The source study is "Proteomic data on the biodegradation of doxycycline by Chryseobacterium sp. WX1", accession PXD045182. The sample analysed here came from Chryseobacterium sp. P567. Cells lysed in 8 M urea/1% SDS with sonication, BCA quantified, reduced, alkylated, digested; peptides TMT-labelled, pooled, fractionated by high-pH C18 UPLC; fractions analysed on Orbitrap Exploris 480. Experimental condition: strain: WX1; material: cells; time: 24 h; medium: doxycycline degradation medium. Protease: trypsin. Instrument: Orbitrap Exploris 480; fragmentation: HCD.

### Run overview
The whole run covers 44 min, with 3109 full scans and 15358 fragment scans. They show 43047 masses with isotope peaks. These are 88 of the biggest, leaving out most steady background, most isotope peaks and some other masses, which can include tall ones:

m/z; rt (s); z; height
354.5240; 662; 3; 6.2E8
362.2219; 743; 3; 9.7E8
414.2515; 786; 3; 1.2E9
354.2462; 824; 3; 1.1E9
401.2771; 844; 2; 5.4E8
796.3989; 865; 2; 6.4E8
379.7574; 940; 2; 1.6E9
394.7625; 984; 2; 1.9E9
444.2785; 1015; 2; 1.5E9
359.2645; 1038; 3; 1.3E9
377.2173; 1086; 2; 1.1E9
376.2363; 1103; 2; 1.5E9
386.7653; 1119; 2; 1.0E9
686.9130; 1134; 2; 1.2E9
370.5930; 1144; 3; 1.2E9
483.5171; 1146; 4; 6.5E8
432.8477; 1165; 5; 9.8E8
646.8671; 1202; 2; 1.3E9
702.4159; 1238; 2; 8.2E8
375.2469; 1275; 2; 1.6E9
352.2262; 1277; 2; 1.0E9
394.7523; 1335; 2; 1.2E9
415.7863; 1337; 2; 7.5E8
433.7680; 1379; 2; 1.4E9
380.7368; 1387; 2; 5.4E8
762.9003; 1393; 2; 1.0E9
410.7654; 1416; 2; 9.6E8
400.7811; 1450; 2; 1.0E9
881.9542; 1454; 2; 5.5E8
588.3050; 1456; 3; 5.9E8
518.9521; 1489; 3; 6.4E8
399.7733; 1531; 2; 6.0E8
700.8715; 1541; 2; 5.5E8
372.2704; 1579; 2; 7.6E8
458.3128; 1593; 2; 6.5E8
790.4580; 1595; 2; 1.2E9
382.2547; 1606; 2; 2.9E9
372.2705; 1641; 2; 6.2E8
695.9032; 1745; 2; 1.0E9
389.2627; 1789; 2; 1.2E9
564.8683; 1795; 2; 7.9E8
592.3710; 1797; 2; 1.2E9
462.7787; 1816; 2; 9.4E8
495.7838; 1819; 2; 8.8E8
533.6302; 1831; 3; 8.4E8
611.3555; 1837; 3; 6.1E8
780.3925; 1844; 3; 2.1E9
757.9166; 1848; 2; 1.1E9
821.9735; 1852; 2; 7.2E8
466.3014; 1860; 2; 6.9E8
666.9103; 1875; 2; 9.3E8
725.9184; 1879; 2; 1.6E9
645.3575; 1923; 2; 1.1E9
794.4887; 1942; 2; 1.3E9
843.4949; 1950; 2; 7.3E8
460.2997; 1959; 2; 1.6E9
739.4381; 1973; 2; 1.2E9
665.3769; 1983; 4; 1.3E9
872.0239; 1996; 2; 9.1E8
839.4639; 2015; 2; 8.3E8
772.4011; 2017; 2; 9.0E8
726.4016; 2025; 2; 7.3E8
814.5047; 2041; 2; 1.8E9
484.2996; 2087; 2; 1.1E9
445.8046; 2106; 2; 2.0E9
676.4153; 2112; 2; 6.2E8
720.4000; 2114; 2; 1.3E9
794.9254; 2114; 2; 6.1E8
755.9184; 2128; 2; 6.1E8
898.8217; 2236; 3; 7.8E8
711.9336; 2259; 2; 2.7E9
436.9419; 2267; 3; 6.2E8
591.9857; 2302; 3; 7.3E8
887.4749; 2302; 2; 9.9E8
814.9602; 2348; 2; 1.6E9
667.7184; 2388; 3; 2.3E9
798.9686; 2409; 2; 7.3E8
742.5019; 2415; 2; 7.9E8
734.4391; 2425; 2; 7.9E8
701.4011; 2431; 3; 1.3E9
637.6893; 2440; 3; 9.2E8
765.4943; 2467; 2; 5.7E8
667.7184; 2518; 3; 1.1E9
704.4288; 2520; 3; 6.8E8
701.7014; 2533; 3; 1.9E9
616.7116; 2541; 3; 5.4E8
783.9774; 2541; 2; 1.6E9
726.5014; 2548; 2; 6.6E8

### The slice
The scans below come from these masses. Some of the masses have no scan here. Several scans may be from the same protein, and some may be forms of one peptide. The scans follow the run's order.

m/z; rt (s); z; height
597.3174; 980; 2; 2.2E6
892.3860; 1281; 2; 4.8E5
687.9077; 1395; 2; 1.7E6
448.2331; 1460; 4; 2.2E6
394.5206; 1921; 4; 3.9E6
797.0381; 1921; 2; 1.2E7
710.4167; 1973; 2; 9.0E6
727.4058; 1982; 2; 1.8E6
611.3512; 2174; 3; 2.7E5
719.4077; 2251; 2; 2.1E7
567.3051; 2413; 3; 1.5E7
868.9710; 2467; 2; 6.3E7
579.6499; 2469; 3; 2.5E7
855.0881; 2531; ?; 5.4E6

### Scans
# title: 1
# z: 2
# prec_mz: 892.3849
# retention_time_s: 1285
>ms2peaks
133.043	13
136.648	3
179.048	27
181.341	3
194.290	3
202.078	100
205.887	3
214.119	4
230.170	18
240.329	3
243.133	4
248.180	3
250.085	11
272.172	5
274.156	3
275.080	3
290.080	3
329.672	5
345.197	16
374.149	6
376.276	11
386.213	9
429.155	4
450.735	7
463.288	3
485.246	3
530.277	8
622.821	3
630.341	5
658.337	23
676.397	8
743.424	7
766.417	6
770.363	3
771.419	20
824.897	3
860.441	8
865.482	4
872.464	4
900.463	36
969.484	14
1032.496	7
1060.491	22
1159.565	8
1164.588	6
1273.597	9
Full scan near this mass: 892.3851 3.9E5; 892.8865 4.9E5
Matched peaks: none made
Putative peptide: not identified

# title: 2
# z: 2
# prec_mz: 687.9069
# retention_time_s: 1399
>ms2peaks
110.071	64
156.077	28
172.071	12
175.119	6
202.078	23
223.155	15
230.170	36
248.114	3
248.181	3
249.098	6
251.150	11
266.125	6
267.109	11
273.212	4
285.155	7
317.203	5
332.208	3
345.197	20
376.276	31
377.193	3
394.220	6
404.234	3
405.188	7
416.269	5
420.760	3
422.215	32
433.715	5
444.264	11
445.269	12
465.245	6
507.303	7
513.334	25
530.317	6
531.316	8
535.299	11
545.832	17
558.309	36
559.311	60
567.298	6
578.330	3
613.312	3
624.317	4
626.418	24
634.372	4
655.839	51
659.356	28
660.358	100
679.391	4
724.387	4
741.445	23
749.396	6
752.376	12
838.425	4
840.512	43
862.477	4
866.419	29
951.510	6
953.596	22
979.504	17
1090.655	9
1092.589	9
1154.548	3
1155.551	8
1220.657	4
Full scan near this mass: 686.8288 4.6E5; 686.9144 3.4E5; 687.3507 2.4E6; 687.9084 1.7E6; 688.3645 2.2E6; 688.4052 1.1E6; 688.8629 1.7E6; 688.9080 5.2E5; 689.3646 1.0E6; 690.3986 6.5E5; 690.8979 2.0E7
Matched peaks:
m/z 110.071: H immonium
m/z 172.071: b2
m/z 230.170: tag ion
m/z 285.155: b3
m/z 376.276: y1
m/z 394.220: a4
m/z 405.188: b4-17
m/z 420.760: y5^2+
m/z 422.215: b4
m/z 465.245: int HIVD
m/z 507.303: a5
m/z 513.334: y2
m/z 535.299: b5
m/z 545.832: y7^2+
m/z 626.418: y3
m/z 634.372: b6
m/z 679.391: prec-17^2+
m/z 741.445: y4
m/z 749.396: b7
m/z 840.512: y5
m/z 862.477: b8
m/z 953.596: y6
m/z 1090.655: y7
Putative peptide: NGIHIVDLHK[TMT6plex], secure, 99%
Source protein: Small ribosomal subunit protein uS2 (rpsB, A0A411DHX8, Chryseobacterium indologenes)

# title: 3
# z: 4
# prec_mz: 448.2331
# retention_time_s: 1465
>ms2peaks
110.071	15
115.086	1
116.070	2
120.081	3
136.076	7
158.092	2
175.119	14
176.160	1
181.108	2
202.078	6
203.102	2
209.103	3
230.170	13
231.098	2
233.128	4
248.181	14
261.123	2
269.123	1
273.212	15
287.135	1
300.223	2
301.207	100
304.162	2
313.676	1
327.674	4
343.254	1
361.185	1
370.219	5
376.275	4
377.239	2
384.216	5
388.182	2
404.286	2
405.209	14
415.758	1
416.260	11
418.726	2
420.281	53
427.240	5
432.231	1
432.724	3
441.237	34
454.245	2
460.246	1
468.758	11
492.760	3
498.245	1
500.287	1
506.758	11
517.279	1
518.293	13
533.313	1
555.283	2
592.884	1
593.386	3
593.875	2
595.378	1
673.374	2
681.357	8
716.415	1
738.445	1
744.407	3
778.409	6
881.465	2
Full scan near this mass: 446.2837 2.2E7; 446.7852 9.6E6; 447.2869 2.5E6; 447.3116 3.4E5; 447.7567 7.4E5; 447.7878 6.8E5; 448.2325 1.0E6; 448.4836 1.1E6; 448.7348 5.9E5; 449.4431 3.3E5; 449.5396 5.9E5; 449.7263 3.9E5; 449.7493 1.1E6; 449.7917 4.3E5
Matched peaks:
m/z 110.071: H immonium
m/z 136.076: Y immonium
m/z 158.092: y1-17
m/z 175.119: y1
m/z 230.170: tag ion
m/z 287.135: y2-17
m/z 304.162: y2
m/z 327.674: b4^2+
m/z 384.216: b5^2+
m/z 388.182: y3-17
m/z 405.209: y3
m/z 432.231: b6-18^2+
m/z 432.724: b6-17^2+
m/z 441.237: b6^2+
m/z 498.245: b7-17^2+
m/z 500.287: y4-18
m/z 506.758: b7^2+
m/z 518.293: y4
m/z 555.283: b8^2+
m/z 681.357: y5
m/z 778.409: y6
m/z 881.465: b6
Putative peptide: [TMT6plex]-HASELNMPYITER, secure, 98%
Source protein: Small ribosomal subunit protein uS2 (rpsB, A0A411DHX8, Chryseobacterium indologenes)

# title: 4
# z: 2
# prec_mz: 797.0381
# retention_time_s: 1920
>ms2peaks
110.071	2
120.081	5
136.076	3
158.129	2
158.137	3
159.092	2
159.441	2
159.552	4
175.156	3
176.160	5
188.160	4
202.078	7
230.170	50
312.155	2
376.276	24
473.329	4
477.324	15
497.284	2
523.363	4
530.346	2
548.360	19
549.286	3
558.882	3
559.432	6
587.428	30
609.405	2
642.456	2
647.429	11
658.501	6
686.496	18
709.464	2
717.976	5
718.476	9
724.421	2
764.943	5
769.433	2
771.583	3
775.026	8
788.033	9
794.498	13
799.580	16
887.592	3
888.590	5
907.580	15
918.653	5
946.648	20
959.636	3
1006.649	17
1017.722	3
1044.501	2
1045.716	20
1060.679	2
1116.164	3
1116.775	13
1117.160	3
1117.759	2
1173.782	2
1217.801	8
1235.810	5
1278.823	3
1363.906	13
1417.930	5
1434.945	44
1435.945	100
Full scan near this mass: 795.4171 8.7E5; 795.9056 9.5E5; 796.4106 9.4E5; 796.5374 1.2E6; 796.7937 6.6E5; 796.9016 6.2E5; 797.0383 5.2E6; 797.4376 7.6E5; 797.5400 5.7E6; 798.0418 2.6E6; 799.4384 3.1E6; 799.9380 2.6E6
Matched peaks:
m/z 120.081: F immonium
m/z 230.170: tag ion
m/z 376.276: y1
m/z 477.324: y2
m/z 523.363: b5^2+
m/z 530.346: y3-18
m/z 548.360: y3
m/z 558.882: b6^2+
m/z 559.432: a1
m/z 587.428: b1
m/z 609.405: b7^2+
m/z 647.429: y4
m/z 658.501: a2
m/z 686.496: b2
m/z 771.583: a3
m/z 788.033: prec-18^2+
m/z 794.498: y5
m/z 799.580: b3
m/z 907.580: y6
m/z 918.653: a4
m/z 946.648: b4
m/z 1006.649: y7
m/z 1017.722: a5
m/z 1045.716: b5
m/z 1217.801: b7
Putative peptide: [TMT6plex]-K[TMT6plex]VLFVATK[TMT6plex], secure, 99%
Source protein: Small ribosomal subunit protein uS2 (rpsB, A0A411DHX8, Chryseobacterium indologenes)

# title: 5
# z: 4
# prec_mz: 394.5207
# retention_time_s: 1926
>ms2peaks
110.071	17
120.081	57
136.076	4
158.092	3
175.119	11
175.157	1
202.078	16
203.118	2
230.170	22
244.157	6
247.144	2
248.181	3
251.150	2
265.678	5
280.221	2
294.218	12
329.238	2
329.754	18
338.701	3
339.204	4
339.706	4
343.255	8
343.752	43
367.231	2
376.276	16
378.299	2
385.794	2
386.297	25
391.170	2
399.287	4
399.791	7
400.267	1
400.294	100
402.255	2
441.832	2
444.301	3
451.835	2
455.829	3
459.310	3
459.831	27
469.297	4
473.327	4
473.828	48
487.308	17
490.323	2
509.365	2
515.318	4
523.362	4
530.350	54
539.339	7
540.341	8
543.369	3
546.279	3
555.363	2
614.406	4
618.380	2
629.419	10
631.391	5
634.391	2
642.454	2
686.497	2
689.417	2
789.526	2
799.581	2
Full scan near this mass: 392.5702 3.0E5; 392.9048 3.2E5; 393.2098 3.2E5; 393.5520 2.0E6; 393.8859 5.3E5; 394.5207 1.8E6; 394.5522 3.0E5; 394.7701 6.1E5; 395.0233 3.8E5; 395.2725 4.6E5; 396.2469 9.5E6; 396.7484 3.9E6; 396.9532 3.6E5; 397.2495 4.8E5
Relative to scan 4, this peptide measures about 18.01 Da lighter. Recurring here: scan 4's b2, b3, b5^2+ and y1. Moved by the same mass: that scan's y2 to 459.310, y3 to 530.350, y4 to 629.419.
Matched peaks:
m/z 120.081: F immonium
m/z 230.170: tag ion
m/z 247.144: int FV
m/z 265.678: y3^2+
m/z 294.218: b1^2+
m/z 343.752: b2^2+
m/z 376.276: y1
m/z 400.294: b3^2+
m/z 459.310: y2
m/z 473.828: b4^2+
m/z 523.362: b5^2+
m/z 530.350: y3
m/z 629.419: y4
m/z 686.497: b2
m/z 799.581: b3
Putative peptide: [TMT6plex]-K[TMT6plex]VLFVAT[Dehydrated]K[TMT6plex], probable, 90%
Source protein: Small ribosomal subunit protein uS2 (rpsB, A0A411DHX8, Chryseobacterium indologenes)

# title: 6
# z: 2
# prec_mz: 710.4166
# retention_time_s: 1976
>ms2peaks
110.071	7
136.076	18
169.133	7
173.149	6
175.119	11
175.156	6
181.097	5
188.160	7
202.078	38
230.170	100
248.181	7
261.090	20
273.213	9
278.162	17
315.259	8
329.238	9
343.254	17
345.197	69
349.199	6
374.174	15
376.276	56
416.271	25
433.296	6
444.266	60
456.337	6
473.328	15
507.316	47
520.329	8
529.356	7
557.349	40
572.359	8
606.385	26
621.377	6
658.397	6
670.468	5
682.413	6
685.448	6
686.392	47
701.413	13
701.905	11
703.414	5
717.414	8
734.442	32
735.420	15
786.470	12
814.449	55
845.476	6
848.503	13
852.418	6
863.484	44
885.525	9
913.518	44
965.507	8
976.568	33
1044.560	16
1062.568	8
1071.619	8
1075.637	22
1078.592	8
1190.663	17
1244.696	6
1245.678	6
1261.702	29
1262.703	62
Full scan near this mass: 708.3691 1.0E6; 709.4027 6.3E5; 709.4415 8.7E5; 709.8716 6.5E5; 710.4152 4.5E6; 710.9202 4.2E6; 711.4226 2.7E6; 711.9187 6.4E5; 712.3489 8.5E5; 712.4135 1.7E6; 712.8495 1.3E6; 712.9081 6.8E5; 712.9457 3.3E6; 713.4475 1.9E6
Matched peaks:
m/z 230.170: tag ion
m/z 345.197: b1
m/z 376.276: y1
m/z 416.271: a2
m/z 444.266: b2
m/z 507.316: y2
m/z 529.356: a3
m/z 557.349: b3
m/z 606.385: y3
m/z 658.397: a4
m/z 686.392: b4
m/z 701.413: prec-18^2+
m/z 701.905: prec-17^2+
m/z 717.414: y4-17
m/z 734.442: y4
m/z 814.449: b5
m/z 845.476: y5-18
m/z 863.484: y5
m/z 885.525: a6
m/z 913.518: b6
m/z 976.568: y6
m/z 1044.560: b7
m/z 1075.637: y7
Putative peptide: [TMT6plex]-DVIEQVMK[TMT6plex], secure, 99%
Source protein: 3-deoxy-D-manno-octulosonate 8-phosphate phosphatase (AOB46_14215, A0A0N0IVJ8, Chryseobacterium indologenes)

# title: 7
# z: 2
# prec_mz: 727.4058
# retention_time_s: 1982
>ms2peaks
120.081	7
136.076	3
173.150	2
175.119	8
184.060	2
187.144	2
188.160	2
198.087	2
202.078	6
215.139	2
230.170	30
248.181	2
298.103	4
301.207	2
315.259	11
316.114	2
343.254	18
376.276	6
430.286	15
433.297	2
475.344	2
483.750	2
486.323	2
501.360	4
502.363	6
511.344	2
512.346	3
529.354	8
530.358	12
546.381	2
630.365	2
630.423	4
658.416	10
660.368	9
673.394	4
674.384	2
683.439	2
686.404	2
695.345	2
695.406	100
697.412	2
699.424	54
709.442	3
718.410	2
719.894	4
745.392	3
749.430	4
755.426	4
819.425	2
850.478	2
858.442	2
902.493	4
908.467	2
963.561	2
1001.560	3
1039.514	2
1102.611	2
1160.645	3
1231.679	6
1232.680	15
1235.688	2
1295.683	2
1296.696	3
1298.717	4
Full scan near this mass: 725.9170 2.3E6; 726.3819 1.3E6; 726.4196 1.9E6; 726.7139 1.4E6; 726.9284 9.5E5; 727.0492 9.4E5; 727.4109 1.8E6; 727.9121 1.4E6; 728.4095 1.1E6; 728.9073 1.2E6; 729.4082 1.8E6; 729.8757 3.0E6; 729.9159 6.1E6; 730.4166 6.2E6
Matched peaks:
m/z 120.081: F immonium
m/z 175.119: y1
m/z 230.170: tag ion
m/z 695.406: prec-64^2+
m/z 749.430: y6
m/z 755.426: b6-64
m/z 819.425: b6
m/z 850.478: y7
m/z 902.493: b7-64
m/z 963.561: y8
m/z 1001.560: b8-64
m/z 1102.611: b9-64
Putative peptide: [TMT6plex]-GGM[Oxidation]LTNFVTIR, favoured, 75% or something else, outside chance, 25%
Source protein: Small ribosomal subunit protein uS2 (rpsB, A0A411DHX8, Chryseobacterium indologenes), if the peptide is right

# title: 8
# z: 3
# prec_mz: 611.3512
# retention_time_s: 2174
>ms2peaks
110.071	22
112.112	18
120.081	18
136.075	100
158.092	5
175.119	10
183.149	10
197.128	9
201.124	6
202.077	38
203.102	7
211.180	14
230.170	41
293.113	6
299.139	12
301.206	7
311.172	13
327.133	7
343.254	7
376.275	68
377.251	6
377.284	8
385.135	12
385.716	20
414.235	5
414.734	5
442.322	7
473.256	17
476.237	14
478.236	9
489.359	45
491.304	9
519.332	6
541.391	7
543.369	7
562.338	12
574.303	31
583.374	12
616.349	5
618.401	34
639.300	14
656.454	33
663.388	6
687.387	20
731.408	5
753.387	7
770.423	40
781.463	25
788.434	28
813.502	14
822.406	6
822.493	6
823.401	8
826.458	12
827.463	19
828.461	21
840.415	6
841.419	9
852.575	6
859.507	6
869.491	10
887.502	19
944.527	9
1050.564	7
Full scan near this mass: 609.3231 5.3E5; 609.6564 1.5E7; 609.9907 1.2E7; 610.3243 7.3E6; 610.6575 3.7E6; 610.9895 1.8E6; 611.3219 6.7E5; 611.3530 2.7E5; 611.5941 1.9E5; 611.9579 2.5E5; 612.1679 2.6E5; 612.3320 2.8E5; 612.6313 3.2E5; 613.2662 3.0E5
Matched peaks:
m/z 136.075: Y immonium
m/z 201.124: int TV
m/z 230.170: tag ion
m/z 293.113: int YE
m/z 299.139: int YY-28
m/z 301.206: b1
m/z 327.133: int YY
m/z 376.275: y1
m/z 473.256: b3
m/z 489.359: y2
m/z 574.303: b4
m/z 618.401: y3
m/z 687.387: b5
m/z 770.423: b6-18
m/z 781.463: y4
m/z 788.434: b6
m/z 859.507: a7
m/z 869.491: b7-18
m/z 887.502: b7
m/z 944.527: y5
m/z 1050.564: b8
Putative peptide: [TMT6plex]-AGDTITVYYEIK[TMT6plex] via the M+1 peak, probable, 90%
Source protein: Large ribosomal subunit protein bL19 (rplS, A0A1Z3VXZ7, Chryseobacterium indologenes)

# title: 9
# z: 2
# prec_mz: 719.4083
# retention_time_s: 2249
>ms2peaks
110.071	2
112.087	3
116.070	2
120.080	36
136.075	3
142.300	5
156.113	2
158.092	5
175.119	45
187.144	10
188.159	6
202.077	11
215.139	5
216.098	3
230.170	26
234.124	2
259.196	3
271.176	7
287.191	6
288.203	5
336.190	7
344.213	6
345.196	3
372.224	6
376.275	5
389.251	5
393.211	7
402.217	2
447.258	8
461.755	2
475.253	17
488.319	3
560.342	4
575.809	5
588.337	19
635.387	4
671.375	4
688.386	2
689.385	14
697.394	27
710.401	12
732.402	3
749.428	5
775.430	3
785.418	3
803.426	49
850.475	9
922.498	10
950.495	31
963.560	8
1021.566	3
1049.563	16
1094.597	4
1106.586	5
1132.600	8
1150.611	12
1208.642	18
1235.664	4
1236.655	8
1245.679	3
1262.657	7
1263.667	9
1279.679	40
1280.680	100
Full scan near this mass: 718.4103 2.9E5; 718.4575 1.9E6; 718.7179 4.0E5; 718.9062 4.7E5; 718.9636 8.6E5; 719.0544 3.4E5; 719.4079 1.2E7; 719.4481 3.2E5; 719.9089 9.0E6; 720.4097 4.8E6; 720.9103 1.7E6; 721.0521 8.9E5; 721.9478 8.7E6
Matched peaks:
m/z 112.087: R-17 immonium
m/z 120.080: F immonium
m/z 158.092: y1-17
m/z 175.119: y1
m/z 187.144: int LT-28
m/z 215.139: int LT
m/z 216.098: int TN
m/z 230.170: tag ion
m/z 259.196: a1
m/z 271.176: y2-17
m/z 287.191: b1
m/z 288.203: y2
m/z 344.213: b2
m/z 372.224: y3-17
m/z 389.251: y3
m/z 447.258: a3
m/z 475.253: b3
m/z 488.319: y4
m/z 560.342: a4
m/z 588.337: b4
m/z 635.387: y5
m/z 671.375: b5-18
m/z 689.385: b5
m/z 710.401: prec-18^2+
m/z 732.402: y6-17
m/z 749.428: y6
m/z 775.430: a6
m/z 785.418: b6-18
m/z 803.426: b6
m/z 850.475: y7
m/z 922.498: a7
m/z 950.495: b7
m/z 963.560: y8
m/z 1021.566: a8
m/z 1049.563: b8
m/z 1094.597: y9
m/z 1132.600: b9-18
m/z 1150.611: b9
m/z 1245.679: b10-18
Putative peptide: [TMT6plex]-GGMLTNFVTIR, secure, 99%
Source protein: Small ribosomal subunit protein uS2 (rpsB, A0A411DHX8, Chryseobacterium indologenes)

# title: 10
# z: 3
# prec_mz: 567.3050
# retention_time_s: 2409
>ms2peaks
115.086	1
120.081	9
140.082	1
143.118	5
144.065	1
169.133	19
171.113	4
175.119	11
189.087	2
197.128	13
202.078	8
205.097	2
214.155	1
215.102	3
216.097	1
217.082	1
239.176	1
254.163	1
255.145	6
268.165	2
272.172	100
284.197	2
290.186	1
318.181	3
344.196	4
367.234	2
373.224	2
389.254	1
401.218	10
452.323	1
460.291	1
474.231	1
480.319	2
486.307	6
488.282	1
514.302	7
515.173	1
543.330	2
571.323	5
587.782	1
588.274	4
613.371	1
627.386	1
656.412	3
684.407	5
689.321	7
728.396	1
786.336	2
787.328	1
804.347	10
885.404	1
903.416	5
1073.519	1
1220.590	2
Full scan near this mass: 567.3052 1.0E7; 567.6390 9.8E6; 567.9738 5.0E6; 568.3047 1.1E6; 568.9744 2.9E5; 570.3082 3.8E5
Matched peaks:
m/z 120.081: F immonium
m/z 143.118: a2
m/z 169.133: int PV-28
m/z 171.113: b2
m/z 175.119: y1
m/z 189.087: int DT-28
m/z 197.128: int PV
m/z 205.097: int FG
m/z 215.102: int VD
m/z 216.097: int TN
m/z 217.082: int DT
m/z 254.163: y2-18
m/z 255.145: y2-17
m/z 268.165: int GIP
m/z 272.172: y2
m/z 284.197: b3
m/z 318.181: int FGI
m/z 344.196: int PVF
m/z 367.234: int GIPV
m/z 401.218: int PVFG
m/z 452.323: a5
m/z 474.231: y4
m/z 480.319: b5
m/z 514.302: int PVFGI
m/z 588.274: y5
m/z 613.371: int PVFGIV
m/z 627.386: b6
m/z 656.412: a7
m/z 684.407: b7
m/z 689.321: y6
m/z 786.336: y7-18
m/z 787.328: y7-17
m/z 804.347: y7
m/z 885.404: y8-18
m/z 903.416: y8
m/z 1073.519: y10
m/z 1220.590: y11
Putative peptide: LGIPVFGIVDTNSDPR, secure, 99%
Source protein: Small ribosomal subunit protein uS2 (rpsB, A0A411DHX8, Chryseobacterium indologenes)

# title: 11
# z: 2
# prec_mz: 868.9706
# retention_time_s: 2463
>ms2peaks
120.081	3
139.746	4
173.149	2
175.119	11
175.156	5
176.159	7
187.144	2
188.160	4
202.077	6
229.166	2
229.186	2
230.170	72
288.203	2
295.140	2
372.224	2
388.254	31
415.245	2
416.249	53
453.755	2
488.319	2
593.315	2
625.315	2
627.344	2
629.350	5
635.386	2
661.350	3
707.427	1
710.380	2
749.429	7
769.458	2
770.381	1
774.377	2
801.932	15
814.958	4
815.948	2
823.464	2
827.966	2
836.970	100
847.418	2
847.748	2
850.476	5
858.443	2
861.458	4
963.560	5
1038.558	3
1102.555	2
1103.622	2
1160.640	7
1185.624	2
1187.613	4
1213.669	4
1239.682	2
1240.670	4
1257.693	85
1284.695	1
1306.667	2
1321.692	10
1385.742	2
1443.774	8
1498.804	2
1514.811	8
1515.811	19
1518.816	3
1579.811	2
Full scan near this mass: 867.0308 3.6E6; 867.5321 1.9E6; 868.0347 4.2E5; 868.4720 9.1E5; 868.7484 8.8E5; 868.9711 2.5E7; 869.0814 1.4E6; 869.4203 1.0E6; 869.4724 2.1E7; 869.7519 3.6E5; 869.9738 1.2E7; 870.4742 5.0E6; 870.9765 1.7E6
Against scan 9, the neutral mass is about 299.12 Da heavier. Recurring here: that scan's y1, y2, y4, y5, y6, y7 and y8. Moved by the same mass: that scan's b3 to 774.377 (b5 here), b6 to 1102.555 (b8 here).
Matched peaks:
m/z 120.081: F immonium
m/z 175.119: y1
m/z 230.170: tag ion
m/z 288.203: y2
m/z 372.224: y3-17
m/z 388.254: a1
m/z 416.249: b1
m/z 488.319: y4
m/z 627.344: b4
m/z 629.350: y12-64^2+
m/z 635.386: y5
m/z 661.350: y12^2+
m/z 710.380: b5-64
m/z 749.429: y6
m/z 774.377: b5
m/z 823.464: b6-64
m/z 836.970: prec-64^2+
m/z 850.476: y7
m/z 963.560: y8
m/z 1038.558: b8-64
m/z 1102.555: b8
m/z 1103.622: y10-64
m/z 1160.640: y11-64
m/z 1185.624: b9-64
m/z 1257.693: y12-64
m/z 1284.695: b10-64
m/z 1321.692: y12
m/z 1385.742: b11-64
Putative peptide: [TMT6plex]-WPGGM[Oxidation]LTNFVTIR, secure, 99%
Source protein: Small ribosomal subunit protein uS2 (rpsB, A0A411DHX8, Chryseobacterium indologenes)

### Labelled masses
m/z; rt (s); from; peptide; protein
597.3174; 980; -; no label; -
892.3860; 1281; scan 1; no label; -
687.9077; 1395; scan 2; NGIHIVDLHK[TMT6plex]; rpsB
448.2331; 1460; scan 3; [TMT6plex]-HASELNMPYITER; rpsB
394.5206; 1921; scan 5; [TMT6plex]-K[TMT6plex]VLFVAT[Dehydrated]K[TMT6plex]; rpsB
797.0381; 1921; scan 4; [TMT6plex]-K[TMT6plex]VLFVATK[TMT6plex]; rpsB
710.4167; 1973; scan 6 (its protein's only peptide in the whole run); [TMT6plex]-DVIEQVMK[TMT6plex]; 3-deoxy-D-manno-octulosonate 8-phosphate phosphatase (A0A0N0IVJ8) (rests on one peptide)
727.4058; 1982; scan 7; [TMT6plex]-GGM[Oxidation]LTNFVTIR (uncertain); rpsB, if the peptide is right
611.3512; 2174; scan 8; [TMT6plex]-AGDTITVYYEIK[TMT6plex] via the M+1 peak; rplS
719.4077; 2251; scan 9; [TMT6plex]-GGMLTNFVTIR; rpsB
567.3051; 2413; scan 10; LGIPVFGIVDTNSDPR; rpsB
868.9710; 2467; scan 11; [TMT6plex]-WPGGM[Oxidation]LTNFVTIR; rpsB
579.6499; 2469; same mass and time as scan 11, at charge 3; [TMT6plex]-WPGGM[Oxidation]LTNFVTIR; rpsB
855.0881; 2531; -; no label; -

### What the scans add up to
- Scans 2, 3, 4, 5, 9, 10 and 11: 6 peptides of Small ribosomal subunit protein uS2 (rpsB, A0A411DHX8, Chryseobacterium indologenes). These scans cover residues 36-45, 66-73, 83-108 and 179-194 of its 253 residues. Scan 7 may belong here too.